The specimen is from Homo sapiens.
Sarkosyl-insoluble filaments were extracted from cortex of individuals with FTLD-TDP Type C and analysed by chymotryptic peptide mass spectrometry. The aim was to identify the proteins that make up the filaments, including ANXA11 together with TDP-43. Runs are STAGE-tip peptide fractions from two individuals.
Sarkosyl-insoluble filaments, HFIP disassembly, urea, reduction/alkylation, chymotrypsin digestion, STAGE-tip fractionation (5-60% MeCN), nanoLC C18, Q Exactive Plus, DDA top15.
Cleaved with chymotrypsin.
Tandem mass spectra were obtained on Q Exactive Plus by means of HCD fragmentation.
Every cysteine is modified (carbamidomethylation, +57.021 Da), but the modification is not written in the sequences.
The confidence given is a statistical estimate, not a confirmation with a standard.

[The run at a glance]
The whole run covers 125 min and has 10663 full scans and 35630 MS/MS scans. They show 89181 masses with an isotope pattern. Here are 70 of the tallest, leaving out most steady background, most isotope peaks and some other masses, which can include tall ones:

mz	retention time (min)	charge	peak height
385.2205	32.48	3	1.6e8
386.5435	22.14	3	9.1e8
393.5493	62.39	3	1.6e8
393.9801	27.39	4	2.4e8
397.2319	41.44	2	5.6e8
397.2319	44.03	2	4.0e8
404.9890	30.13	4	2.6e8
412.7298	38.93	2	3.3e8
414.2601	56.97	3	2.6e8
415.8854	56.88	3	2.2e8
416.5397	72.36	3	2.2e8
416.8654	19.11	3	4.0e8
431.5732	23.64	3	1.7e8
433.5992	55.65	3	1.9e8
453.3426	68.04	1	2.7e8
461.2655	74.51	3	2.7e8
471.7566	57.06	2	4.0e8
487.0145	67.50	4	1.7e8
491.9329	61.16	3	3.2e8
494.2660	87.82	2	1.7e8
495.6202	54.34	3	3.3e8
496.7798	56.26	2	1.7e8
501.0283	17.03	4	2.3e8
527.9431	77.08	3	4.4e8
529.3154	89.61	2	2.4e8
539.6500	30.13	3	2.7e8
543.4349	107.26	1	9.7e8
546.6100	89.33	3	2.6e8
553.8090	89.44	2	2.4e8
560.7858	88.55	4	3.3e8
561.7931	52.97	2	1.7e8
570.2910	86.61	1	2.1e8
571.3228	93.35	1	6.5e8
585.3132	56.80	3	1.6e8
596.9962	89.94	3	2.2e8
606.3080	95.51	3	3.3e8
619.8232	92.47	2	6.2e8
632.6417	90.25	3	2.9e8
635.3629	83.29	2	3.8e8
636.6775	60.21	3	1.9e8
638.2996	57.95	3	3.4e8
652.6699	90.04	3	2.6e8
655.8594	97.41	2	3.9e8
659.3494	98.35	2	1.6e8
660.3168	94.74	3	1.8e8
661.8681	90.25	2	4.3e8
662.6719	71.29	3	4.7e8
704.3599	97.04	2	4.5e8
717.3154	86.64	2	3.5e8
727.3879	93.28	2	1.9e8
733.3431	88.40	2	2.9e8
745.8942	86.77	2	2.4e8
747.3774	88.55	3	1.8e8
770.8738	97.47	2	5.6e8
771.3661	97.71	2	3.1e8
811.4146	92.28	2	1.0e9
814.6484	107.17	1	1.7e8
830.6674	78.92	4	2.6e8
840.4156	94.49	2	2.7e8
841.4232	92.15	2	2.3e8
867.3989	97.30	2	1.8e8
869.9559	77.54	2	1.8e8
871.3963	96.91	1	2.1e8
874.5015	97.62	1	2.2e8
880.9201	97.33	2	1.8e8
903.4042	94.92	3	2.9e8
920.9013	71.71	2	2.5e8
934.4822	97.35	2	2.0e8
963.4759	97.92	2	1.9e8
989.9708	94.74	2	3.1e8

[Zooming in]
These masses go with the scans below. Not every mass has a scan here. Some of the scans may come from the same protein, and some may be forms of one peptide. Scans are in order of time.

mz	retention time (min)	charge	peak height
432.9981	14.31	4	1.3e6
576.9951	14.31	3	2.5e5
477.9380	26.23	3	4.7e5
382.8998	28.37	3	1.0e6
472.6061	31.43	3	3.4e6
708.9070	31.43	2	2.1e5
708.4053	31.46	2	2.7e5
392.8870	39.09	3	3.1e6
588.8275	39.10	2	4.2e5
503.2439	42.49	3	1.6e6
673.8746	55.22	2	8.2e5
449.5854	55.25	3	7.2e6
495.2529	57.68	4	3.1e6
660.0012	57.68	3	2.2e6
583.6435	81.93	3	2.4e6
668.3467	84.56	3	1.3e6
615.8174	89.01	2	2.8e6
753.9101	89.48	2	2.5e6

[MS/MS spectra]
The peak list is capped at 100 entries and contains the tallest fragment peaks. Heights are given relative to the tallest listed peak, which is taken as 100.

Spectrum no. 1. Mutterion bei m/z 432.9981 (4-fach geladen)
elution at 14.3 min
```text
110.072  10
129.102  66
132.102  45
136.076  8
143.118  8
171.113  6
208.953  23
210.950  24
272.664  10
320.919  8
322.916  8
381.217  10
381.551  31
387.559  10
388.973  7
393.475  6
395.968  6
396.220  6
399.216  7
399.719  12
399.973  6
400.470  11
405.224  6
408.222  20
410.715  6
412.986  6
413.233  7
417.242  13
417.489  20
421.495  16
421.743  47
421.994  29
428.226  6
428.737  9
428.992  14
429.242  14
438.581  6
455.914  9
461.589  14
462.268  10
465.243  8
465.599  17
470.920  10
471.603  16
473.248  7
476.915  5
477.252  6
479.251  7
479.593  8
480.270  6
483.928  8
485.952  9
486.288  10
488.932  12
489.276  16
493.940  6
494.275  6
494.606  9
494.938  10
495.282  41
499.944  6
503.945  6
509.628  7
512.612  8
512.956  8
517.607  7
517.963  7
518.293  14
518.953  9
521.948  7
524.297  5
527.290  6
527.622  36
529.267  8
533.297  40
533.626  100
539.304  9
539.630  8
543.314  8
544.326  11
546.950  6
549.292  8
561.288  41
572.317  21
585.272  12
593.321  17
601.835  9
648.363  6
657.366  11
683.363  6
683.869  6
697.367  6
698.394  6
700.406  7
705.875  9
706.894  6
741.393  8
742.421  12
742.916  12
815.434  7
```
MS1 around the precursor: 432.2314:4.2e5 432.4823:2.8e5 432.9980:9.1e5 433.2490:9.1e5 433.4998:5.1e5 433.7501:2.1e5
Possible peptides:
1. TSRQVKDQNKKVANL (0.99)
Protein: a variant or close relative of ELKS/Rab6-interacting/CAST family member 1 (ERC1, Q8IUD2)
Annotated peaks:
y1	132.102
y12 3+	462.268
y14 3+	543.314
b4	473.248
b5	572.317
b6	700.406
b7	815.434
b7 2+	408.222
b9 2+	529.267
b10 2+	593.321
b11 2+	657.366
b11 3+	438.581
b12 2+	706.894
b12 3+	471.603
b13 2+	742.421
b13 3+	495.282
b14 3+	533.297
b11-H2O 2+	648.363
b12-NH3 2+	698.394
precursor-NH3 4+	428.737
precursor-NH3 4+ isotope	428.992
precursor-NH3 4+ 2nd isotope	429.242
b13 2+ isotope	742.916

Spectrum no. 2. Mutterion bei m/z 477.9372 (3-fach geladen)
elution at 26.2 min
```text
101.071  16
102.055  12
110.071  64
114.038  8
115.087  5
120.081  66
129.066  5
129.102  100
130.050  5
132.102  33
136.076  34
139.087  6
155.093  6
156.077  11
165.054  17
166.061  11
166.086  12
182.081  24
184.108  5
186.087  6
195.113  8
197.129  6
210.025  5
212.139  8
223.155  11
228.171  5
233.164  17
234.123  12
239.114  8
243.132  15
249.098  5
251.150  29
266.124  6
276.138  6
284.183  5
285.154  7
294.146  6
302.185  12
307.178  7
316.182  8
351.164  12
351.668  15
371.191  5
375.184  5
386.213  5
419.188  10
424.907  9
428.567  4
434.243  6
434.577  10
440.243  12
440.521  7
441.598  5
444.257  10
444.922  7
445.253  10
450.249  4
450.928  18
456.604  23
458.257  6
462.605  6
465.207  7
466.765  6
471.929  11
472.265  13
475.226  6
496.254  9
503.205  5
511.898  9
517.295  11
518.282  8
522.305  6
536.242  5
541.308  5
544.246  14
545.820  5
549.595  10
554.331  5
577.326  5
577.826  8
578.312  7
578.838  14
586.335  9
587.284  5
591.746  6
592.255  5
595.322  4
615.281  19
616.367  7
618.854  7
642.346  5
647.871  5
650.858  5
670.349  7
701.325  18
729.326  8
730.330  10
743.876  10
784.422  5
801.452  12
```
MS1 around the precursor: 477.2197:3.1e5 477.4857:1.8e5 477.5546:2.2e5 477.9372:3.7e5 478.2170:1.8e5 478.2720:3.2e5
Possible peptides:
1. M[Oxidation]KNKIGQVKQEL (0.99)
Protein: a variant or close relative of ELKS/Rab6-interacting/CAST family member 1 (ERC1, Q8IUD2)
Annotated peaks:
y1	132.102
y4	517.295
y5	616.367
y7	801.452
y10 2+	578.838
b2	276.138
b5 2+	316.182
b8 2+	458.257
b9 2+	522.305
b10 2+	586.335
b11 2+	650.858
y2-H2O	243.132
y3-H2O	371.191
y7-NH3	784.422
b2-CH4SO	212.139
b5-H2O 2+	307.178
b10-H2O 2+	577.326
b10-NH3 2+	577.826
b11-NH3 2+	642.346
precursor-CH4SO 3+	456.604
precursor-H2O 3+	471.929
precursor-NH3 3+	472.265
imm Q	101.071
imm E	102.055
Further peaks fit a co-eluting peptide: TGRNDANPETHAF, 3+, precursor 477.22. Ions: y1 166.086, y4 475.226, b5 544.246, b6 615.281, y6 701.325, b7 729.326

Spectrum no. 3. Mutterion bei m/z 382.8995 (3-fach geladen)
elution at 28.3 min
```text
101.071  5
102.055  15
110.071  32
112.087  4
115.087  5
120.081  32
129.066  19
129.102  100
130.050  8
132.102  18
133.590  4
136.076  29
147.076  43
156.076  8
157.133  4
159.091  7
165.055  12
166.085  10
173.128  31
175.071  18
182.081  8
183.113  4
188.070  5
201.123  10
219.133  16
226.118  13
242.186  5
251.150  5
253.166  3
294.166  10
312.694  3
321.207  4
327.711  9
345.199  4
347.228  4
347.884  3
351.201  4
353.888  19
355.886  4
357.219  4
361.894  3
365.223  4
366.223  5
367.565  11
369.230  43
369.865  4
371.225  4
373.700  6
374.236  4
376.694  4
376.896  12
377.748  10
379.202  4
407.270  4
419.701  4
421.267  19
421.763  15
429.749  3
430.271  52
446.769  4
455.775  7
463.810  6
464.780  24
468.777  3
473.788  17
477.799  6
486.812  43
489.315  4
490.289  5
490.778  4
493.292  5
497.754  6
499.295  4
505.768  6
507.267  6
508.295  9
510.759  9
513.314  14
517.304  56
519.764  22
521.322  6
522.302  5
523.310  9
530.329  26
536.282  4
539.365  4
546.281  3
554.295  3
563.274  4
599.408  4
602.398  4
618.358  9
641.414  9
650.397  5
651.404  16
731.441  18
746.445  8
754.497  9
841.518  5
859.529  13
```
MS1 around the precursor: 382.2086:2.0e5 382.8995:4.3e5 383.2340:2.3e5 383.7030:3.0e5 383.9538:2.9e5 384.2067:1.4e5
Possible peptides:
1. SSLKERVKSL (0.99)
Protein: ELKS/Rab6-interacting/CAST family member 1 (ERC1, Q8IUD2)
Annotated peaks:
y1	132.102
y2	219.133
y3	347.228
y5	602.398
y6	731.441
y6 2+	366.223
y7	859.529
y7 2+	430.271
y8 2+	486.812
y9 2+	530.329
y9 3+	353.888
b2	175.071
b6 2+	351.201
b8 2+	464.780
b9 2+	508.295
y2-H2O	201.123
y6-H2O 2+	357.219
y7-H2O	841.518
y7-H2O 2+	421.267
y9-H2O 2+	521.322
b8-H2O 2+	455.775
b9-H2O 2+	499.295
a2	147.076
precursor-H2O 3+	376.896
int. LKE	371.225
int. KERV	513.314
imm E	102.055
imm R-NH3	112.087

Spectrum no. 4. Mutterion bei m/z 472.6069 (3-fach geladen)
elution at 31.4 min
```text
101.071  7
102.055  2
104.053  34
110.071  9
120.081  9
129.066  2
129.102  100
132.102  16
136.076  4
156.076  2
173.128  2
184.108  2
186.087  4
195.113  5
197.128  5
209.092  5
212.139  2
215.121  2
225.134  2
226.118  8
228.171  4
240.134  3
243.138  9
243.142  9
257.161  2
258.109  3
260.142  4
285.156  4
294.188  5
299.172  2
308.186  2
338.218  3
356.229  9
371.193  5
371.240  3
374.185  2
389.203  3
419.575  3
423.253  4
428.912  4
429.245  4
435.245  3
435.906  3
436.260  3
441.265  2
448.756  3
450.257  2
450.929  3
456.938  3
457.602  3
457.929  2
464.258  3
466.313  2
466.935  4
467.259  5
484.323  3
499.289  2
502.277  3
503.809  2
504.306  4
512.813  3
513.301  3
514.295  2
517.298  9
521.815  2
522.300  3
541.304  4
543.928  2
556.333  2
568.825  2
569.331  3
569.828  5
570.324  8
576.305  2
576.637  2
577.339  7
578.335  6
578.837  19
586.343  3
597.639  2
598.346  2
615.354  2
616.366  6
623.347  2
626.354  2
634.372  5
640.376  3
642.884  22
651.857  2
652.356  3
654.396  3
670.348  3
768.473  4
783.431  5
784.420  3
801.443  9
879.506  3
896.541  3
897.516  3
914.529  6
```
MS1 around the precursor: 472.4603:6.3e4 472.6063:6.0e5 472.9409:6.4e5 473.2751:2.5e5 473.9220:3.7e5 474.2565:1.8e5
Relative to scan 2, this peptide measures about 15.99 Da lighter. The peaks in common include that scan's y1, y4, y5, y7 and y10 2+. Shifted by that mass, divided by the ion's charge: scan 2's b2 to 260.142, b5 2+ to 308.186, b8 2+ to 450.257, b10 2+ to 578.335.
Possible peptides:
1. MKNKIGQVKQEL (0.99)
Protein: a variant or close relative of ELKS/Rab6-interacting/CAST family member 1 (ERC1, Q8IUD2)
Annotated peaks:
y1	132.102
y3	389.203
y4	517.298
y5	616.366
y7	801.443
y8	914.529
y9 2+	521.815
y10 2+	578.837
y11 2+	642.884
b2	260.142
b3	374.185
b4	502.277
b5 2+	308.186
b8 2+	450.257
b10 2+	578.335
y3-H2O	371.193
y4-H2O	499.289
y7-NH3	784.420
y9-H2O 2+	512.813
y9-NH3 2+	513.301
y10-NH3 2+	570.324
y11-NH3 2+	634.372
b10-H2O 2+	569.331
b10-NH3 2+	569.828
int. GQV	285.156
int. IGQ	299.172
int. NKI	356.229
int. KNK	371.240
int. KNKI	484.323
imm Q	101.071
imm E	102.055
imm M	104.053

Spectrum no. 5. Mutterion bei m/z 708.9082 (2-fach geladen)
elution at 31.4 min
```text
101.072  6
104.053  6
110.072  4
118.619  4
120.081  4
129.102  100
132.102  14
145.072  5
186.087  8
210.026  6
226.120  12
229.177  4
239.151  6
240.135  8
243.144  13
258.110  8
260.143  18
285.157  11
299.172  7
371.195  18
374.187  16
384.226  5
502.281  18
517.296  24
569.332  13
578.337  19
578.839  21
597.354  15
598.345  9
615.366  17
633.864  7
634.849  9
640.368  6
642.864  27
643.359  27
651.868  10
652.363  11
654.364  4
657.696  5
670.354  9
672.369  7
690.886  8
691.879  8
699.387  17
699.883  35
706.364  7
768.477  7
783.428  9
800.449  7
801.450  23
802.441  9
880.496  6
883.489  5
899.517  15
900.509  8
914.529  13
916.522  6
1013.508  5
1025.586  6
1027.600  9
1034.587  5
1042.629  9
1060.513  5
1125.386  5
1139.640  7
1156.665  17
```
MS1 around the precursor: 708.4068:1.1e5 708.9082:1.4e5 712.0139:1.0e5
Possible peptides:
1. MKNKIGQVKQEL via the M+1 peak (0.99)
Protein: a variant or close relative of ELKS/Rab6-interacting/CAST family member 1 (ERC1, Q8IUD2)
Annotated peaks:
y1	132.102
y4	517.296
y7	801.450
y8	914.529
y9	1042.629
y10	1156.665
y10 2+	578.839
b2	260.143
b3	374.187
b4	502.281
b5	615.366
b7	800.449
b8	899.517
b9	1027.600
b10 2+	578.337
b11 2+	642.864
y3-H2O	371.195
y9-NH3	1025.586
y10-NH3	1139.640
b5-H2O	597.354
b5-NH3	598.345
b6-H2O	654.364
b7-NH3	783.428
b10-H2O 2+	569.332
b11-H2O 2+	633.864
precursor-NH3 2+	699.883
int. GQ	186.087
int. KN	243.144
int. QE	258.110
int. GQV	285.157
int. IGQ	299.172
imm Q	101.072
imm M	104.053

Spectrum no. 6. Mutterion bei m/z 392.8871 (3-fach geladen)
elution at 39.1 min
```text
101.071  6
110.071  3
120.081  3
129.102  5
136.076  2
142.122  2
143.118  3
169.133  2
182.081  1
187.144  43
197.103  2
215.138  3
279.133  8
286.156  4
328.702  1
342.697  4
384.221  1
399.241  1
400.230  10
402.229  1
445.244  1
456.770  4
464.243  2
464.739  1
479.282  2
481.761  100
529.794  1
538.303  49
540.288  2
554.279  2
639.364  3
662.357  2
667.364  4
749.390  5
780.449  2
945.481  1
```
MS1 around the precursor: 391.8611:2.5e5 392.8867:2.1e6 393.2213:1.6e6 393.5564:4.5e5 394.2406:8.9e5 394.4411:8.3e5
Possible peptides:
1. TLGRSGGRLPY (0.99)
Protein: ELKS/Rab6-interacting/CAST family member 1 (ERC1, Q8IUD2)
Annotated peaks:
y1	182.081
y2	279.133
y6	662.357
y7	749.390
y9 2+	481.761
y10 2+	538.303
b2	215.138
y9-NH3	945.481
y10-NH3 2+	529.794
b8-H2O 2+	384.221
a2	187.144
imm Y	136.076

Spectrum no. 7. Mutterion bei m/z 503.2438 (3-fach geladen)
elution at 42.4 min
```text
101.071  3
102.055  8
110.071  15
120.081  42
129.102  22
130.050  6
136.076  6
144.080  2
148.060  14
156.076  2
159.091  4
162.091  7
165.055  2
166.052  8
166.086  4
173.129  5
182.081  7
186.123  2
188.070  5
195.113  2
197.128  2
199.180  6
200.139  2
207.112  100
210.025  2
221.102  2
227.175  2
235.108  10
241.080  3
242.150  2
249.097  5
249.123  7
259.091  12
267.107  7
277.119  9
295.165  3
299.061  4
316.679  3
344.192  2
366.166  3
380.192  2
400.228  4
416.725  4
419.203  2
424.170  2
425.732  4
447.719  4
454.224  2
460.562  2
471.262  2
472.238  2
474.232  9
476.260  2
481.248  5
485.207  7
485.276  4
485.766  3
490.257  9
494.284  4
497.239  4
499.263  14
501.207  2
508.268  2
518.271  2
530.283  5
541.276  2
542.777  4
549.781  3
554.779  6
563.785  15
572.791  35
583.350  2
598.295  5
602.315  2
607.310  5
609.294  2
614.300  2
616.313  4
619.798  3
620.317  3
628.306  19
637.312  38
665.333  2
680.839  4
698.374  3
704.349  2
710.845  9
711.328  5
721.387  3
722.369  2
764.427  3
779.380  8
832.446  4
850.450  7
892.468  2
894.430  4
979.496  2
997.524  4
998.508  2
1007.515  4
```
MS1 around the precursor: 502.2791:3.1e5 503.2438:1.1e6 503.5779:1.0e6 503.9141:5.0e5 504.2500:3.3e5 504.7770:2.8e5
Possible peptides: unidentified

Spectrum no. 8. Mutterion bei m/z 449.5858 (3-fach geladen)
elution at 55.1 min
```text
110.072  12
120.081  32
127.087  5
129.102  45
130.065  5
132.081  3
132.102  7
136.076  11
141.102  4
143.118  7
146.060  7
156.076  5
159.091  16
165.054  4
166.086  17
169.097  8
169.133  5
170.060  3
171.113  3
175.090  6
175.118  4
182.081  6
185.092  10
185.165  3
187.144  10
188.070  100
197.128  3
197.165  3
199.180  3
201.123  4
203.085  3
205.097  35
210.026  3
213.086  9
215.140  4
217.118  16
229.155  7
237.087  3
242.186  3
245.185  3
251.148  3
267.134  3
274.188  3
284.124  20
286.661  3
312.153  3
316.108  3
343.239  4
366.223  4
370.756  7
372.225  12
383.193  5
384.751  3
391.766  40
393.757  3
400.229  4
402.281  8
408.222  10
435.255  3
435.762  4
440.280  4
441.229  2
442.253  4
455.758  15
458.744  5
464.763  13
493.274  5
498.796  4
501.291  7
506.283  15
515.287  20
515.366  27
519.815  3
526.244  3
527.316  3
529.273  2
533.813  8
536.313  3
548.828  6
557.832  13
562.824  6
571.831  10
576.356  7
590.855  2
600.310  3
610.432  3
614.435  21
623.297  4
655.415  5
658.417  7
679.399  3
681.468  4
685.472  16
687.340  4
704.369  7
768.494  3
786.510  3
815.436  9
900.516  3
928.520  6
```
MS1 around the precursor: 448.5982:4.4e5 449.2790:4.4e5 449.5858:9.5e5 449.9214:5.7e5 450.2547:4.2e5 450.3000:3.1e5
Possible peptides:
1. RKDEASKITIW (0.99)
Protein: ELKS/Rab6-interacting/CAST family member 1 (ERC1, Q8IUD2)
Annotated peaks:
y1	205.097
b3	400.229
b4	529.273
b5	600.310
b6	687.340
b7	815.436
b7 2+	408.222
b8	928.520
b8 2+	464.763
b9 2+	515.287
b10 2+	571.831
b8-H2O 2+	455.758
b9-H2O 2+	506.283
b10-H2O 2+	562.824
imm W	159.091

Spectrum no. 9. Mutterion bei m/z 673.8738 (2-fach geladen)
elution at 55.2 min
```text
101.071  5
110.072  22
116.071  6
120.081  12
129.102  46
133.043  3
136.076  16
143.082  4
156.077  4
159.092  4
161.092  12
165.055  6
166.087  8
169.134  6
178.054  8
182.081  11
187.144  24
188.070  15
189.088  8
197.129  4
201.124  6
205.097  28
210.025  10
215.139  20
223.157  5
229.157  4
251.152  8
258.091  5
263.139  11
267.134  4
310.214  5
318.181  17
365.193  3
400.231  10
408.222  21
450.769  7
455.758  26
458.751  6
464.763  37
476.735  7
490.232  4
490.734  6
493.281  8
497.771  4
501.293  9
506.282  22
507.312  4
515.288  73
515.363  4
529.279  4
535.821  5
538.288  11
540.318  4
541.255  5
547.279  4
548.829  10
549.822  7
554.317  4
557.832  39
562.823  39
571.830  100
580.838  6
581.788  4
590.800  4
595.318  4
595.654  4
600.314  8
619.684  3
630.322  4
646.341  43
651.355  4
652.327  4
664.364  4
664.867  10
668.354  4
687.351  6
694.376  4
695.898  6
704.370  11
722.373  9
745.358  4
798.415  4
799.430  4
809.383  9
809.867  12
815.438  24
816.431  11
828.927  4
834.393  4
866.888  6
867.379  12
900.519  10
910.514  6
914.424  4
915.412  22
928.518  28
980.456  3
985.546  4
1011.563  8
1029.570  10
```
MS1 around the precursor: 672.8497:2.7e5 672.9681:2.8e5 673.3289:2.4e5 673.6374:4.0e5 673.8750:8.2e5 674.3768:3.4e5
The same neutral mass as scan 8, in a different charge state and at about the same time. The peaks in common include that scan's b5, b7, b7 2+, b8, b8 2+, b9 2+, b10 2+ and y1.
Possible peptides:
1. RKDEASKITIW (0.99)
Protein: ELKS/Rab6-interacting/CAST family member 1 (ERC1, Q8IUD2)
Annotated peaks:
y1	205.097
y2	318.181
b3	400.231
b4	529.279
b5	600.314
b7	815.438
b7 2+	408.222
b8	928.518
b8 2+	464.763
b9	1029.570
b9 2+	515.288
b10 2+	571.830
b7-NH3	798.415
b8-H2O	910.514
b8-H2O 2+	455.758
b9-H2O	1011.563
b9-H2O 2+	506.282
b10-H2O 2+	562.823
precursor-H2O 2+	664.867
int. IT-CO	187.144
int. IT-H2O	197.129
int. IT	215.139
imm W	159.092

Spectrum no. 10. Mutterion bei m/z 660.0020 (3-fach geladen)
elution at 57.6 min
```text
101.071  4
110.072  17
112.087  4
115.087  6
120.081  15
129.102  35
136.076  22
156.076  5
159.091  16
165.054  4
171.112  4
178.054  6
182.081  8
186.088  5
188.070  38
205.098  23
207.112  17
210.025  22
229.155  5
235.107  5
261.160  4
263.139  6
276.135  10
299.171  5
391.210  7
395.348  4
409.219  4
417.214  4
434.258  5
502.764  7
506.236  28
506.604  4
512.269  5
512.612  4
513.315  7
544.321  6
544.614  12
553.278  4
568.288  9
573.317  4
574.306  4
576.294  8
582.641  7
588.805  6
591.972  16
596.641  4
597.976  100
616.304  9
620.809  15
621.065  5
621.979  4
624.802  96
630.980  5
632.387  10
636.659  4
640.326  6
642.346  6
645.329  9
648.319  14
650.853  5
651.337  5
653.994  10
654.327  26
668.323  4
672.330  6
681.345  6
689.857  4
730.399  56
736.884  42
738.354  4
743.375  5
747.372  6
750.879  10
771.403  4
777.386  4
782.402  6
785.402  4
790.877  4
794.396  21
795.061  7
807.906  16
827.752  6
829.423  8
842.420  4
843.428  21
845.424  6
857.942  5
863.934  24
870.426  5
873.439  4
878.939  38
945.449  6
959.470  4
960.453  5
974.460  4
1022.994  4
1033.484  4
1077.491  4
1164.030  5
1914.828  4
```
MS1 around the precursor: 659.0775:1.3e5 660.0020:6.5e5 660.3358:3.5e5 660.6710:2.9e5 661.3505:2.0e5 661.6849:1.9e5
Possible peptides:
1. AYRDLQTREDIRNAAW (0.99)
Protein: Protein NipSnap homolog 2 (NIPSNAP2, O75323)
Annotated peaks:
y1	205.098
y2	276.135
y6	730.399
y7	845.424
y8	974.460
y10 2+	616.304
y12 2+	736.884
y13 2+	794.396
b2	235.107
b3	391.210
b4	506.236
b6	747.372
b8 2+	502.764
b10 2+	624.802
b11 2+	681.345
y13-H2O 2+	785.402
y14-NH3 2+	863.934
b11-H2O 2+	672.330
b12-NH3 2+	750.879
b13-NH3 2+	807.906
b14-NH3 2+	843.428
b15-NH3 2+	878.939
a2	207.112
precursor-H2O 3+	653.994
precursor-NH3 3+	654.327
int. NA	186.088
imm Q	101.071
imm R-NH3	112.087
imm Y	136.076
imm W	159.091

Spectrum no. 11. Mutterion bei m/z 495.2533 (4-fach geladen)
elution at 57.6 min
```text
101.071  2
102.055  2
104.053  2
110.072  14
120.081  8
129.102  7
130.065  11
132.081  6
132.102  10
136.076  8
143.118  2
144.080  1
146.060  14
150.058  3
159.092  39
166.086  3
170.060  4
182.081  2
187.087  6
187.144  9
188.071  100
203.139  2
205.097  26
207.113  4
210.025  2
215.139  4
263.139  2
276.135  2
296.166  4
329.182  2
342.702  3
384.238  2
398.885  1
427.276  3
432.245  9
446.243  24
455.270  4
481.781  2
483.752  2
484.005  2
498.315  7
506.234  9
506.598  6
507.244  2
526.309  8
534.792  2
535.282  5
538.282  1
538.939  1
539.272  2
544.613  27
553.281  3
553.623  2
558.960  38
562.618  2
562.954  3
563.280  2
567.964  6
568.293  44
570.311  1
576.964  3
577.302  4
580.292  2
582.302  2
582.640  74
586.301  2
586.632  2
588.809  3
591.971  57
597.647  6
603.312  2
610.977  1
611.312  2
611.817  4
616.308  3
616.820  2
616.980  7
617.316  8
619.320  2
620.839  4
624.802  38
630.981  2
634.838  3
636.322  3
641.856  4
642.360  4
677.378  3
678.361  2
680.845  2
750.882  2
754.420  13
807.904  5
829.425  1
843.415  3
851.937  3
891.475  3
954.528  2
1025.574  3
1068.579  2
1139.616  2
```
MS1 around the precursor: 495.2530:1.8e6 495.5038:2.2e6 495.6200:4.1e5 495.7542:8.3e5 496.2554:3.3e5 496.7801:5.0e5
Same neutral mass as scan 10, in a different charge state and at about the same time. The peaks in common include that scan's b4, b10 2+, y1, y2 and y10 2+.
Possible peptides:
1. AYRDLQTREDIRNAAW (0.99)
Protein: Protein NipSnap homolog 2 (NIPSNAP2, O75323)
Annotated peaks:
y1	205.097
y2	276.135
y5	617.316
y10 2+	616.308
y15 3+	636.322
b4	506.234
b5	619.320
b10 2+	624.802
b12 3+	506.598
b13 3+	544.613
b14 2+	851.937
b14 3+	568.293
b15 3+	591.971
y1-H2O	187.087
b12-NH3 2+	750.882
b13-NH3 2+	807.904
b14-NH3 2+	843.415
a2	207.113
int. IRN	384.238
int. IRNA	455.270
imm Q	101.071
imm E	102.055
imm Y	136.076
imm W	159.092

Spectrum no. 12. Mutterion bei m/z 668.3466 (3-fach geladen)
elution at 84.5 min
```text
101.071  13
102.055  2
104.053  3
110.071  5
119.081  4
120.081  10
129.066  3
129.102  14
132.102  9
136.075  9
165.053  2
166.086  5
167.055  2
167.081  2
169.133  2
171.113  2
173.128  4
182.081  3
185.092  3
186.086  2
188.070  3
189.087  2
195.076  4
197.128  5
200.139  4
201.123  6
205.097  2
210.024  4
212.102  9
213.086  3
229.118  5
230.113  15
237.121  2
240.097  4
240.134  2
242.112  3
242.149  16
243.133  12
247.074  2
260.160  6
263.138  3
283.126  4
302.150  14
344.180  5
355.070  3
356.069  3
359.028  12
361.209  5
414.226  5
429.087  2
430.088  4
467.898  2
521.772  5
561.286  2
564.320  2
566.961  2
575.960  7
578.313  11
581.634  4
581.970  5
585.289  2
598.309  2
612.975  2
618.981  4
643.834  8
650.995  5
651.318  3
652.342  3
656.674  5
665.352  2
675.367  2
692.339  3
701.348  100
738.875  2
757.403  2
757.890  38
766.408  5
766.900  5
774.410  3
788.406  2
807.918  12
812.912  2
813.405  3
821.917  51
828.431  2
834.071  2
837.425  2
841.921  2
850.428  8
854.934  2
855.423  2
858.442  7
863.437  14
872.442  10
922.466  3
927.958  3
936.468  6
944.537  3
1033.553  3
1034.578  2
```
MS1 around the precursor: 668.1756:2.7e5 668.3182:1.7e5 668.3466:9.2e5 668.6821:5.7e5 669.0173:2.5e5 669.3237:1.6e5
Possible peptides:
1. SLRQARDNTIMDLQTQL (0.99)
Protein: ELKS/Rab6-interacting/CAST family member 1 (ERC1, Q8IUD2)
Annotated peaks:
y1	132.102
y2	260.160
y3	361.209
b2	201.123
b7 2+	414.226
b9 2+	521.772
b10 2+	578.313
b11 2+	643.834
b12 2+	701.348
b13 2+	757.890
b14 2+	821.917
b15 2+	872.442
b16 2+	936.468
y2-H2O	242.149
y2-NH3	243.133
y3-NH3	344.180
b12-H2O 2+	692.339
b14-H2O 2+	812.912
b14-NH3 2+	813.405
b15-H2O 2+	863.437
b16-NH3 2+	927.958
a2	173.128
int. QT-H2O	212.102
int. DL	229.118
int. QT	230.113
int. MD	247.074
imm Q	101.071
imm M	104.053

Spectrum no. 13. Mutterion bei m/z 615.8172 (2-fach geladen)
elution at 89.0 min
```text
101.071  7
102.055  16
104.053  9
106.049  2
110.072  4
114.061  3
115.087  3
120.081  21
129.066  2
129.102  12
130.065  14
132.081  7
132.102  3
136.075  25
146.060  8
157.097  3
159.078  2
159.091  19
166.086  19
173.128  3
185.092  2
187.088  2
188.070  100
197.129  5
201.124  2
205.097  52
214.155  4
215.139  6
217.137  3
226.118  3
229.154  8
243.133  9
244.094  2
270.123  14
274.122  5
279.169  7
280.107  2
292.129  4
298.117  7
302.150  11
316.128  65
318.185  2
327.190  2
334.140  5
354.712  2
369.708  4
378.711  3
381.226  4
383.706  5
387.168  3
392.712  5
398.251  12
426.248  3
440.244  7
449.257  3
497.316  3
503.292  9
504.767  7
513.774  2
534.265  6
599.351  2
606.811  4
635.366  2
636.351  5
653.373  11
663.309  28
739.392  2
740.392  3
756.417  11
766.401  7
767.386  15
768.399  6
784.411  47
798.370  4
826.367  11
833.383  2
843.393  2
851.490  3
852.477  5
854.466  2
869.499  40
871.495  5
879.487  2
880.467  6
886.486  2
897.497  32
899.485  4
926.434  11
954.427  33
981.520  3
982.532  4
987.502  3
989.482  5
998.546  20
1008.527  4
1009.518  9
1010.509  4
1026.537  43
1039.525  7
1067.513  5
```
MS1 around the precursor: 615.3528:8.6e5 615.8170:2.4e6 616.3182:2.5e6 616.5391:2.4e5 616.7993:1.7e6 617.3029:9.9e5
Possible peptides:
1. QLRPGTMIEW (0.99)
Protein: Protein NipSnap homolog 2 (NIPSNAP2, O75323)
Annotated peaks:
y1	205.097
y2	334.140
y7	833.383
y8	989.482
b3	398.251
b6	653.373
b6 2+	327.190
b7	784.411
b7 2+	392.712
b8	897.497
b8 2+	449.257
b9	1026.537
b9 2+	513.774
y1-H2O	187.088
y2-H2O	316.128
b3-NH3	381.226
b6-H2O	635.366
b6-NH3	636.351
b6-H2O 2+	318.185
b7-H2O	766.401
b7-NH3	767.386
b7-H2O 2+	383.706
b8-H2O	879.487
b8-NH3	880.467
b8-H2O 2+	440.244
b9-H2O	1008.527
b9-NH3	1009.518
b9-H2O 2+	504.767
a1	101.071
a2	214.155
a7	756.417
a8	869.499
a9	998.546
precursor-H2O 2+	606.811
int. GT	159.078
int. IE-CO	215.139
int. IE	243.133
int. PGTM	387.168
imm E	102.055
imm M	104.053
imm W	159.091

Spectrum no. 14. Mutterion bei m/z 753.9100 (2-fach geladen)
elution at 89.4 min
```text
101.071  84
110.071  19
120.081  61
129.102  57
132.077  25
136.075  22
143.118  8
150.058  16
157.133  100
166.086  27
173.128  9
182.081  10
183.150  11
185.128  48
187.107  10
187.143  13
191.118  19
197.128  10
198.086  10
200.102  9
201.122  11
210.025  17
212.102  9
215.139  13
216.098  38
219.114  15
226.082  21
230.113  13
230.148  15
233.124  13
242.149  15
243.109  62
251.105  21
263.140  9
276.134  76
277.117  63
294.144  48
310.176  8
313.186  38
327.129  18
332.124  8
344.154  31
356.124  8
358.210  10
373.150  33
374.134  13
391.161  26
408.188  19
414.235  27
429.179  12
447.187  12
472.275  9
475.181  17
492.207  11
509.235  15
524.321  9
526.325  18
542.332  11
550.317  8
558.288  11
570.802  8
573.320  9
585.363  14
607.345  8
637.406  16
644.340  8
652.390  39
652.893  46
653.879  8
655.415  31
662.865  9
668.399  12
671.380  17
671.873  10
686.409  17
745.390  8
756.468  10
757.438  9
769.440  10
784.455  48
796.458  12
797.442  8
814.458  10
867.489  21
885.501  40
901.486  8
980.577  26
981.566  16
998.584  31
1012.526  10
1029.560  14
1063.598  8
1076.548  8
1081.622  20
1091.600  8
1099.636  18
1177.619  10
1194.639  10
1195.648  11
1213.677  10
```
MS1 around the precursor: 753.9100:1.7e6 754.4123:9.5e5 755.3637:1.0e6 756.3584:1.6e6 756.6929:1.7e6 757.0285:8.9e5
Possible peptides:
1. ALQTKLETLTNQF (0.99)
Protein: ELKS/Rab6-interacting/CAST family member 1 (ERC1, Q8IUD2)
Annotated peaks:
y1	166.086
y2	294.144
y3	408.188
y4	509.235
y10	1194.639
b2	185.128
b3	313.186
b4	414.235
b5	542.332
b6	655.415
b7	784.455
b8	885.501
b9	998.584
b10	1099.636
b10 2+	550.317
b11	1213.677
b11 2+	607.345
y2-H2O	276.134
y2-NH3	277.117
y3-NH3	391.161
y4-NH3	492.207
y10-NH3	1177.619
b5-H2O	524.321
b6-H2O	637.406
b8-H2O	867.489
b9-H2O	980.577
b9-NH3	981.566
b10-H2O	1081.622
a2	157.133
precursor-NH3 2+	745.390
int. TL-CO	187.143
int. TL-H2O	197.128
int. TN-H2O	198.086
int. QT-H2O	212.102
int. TL	215.139
int. TN	216.098
int. QT	230.113
int. TK	230.148
int. LQ	242.149
int. NQ	243.109
int. TNQ	344.154
int. QTK	358.210
int. TKLE	472.275
imm Q	101.071
imm F	120.081
y10 isotope	1195.648

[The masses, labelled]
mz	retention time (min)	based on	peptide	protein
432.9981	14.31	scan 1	TSRQVKDQNKKVANL	a variant or close relative of ERC1
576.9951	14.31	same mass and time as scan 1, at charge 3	TSRQVKDQNKKVANL	a variant or close relative of ERC1
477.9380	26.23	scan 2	M[Oxidation]KNKIGQVKQEL	a variant or close relative of ERC1
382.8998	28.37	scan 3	SSLKERVKSL	ERC1
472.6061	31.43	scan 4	MKNKIGQVKQEL	a variant or close relative of ERC1
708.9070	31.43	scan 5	MKNKIGQVKQEL via the M+1 peak	a variant or close relative of ERC1
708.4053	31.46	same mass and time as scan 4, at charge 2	MKNKIGQVKQEL	a variant or close relative of ERC1
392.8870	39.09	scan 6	TLGRSGGRLPY	ERC1
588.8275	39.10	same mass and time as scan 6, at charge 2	TLGRSGGRLPY	ERC1
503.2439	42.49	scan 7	unknown	-
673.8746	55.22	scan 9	RKDEASKITIW	ERC1
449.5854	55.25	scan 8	RKDEASKITIW	ERC1
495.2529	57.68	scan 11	AYRDLQTREDIRNAAW	NIPSNAP2
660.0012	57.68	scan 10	AYRDLQTREDIRNAAW	NIPSNAP2
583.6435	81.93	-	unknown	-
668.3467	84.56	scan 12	SLRQARDNTIMDLQTQL	ERC1
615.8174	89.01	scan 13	QLRPGTMIEW	NIPSNAP2
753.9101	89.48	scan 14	ALQTKLETLTNQF	ERC1

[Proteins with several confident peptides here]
- Scans 1, 2, 3, 4, 5, 6, 8, 9, 12 and 14: 7 peptides of ELKS/Rab6-interacting/CAST family member 1 (ERC1, Q8IUD2) or of its close relatives.
- Scans 10, 11 and 13: 2 peptides of Protein NipSnap homolog 2 (NIPSNAP2, O75323). These scans cover residues 193-202 and 238-253 of its 286 residues.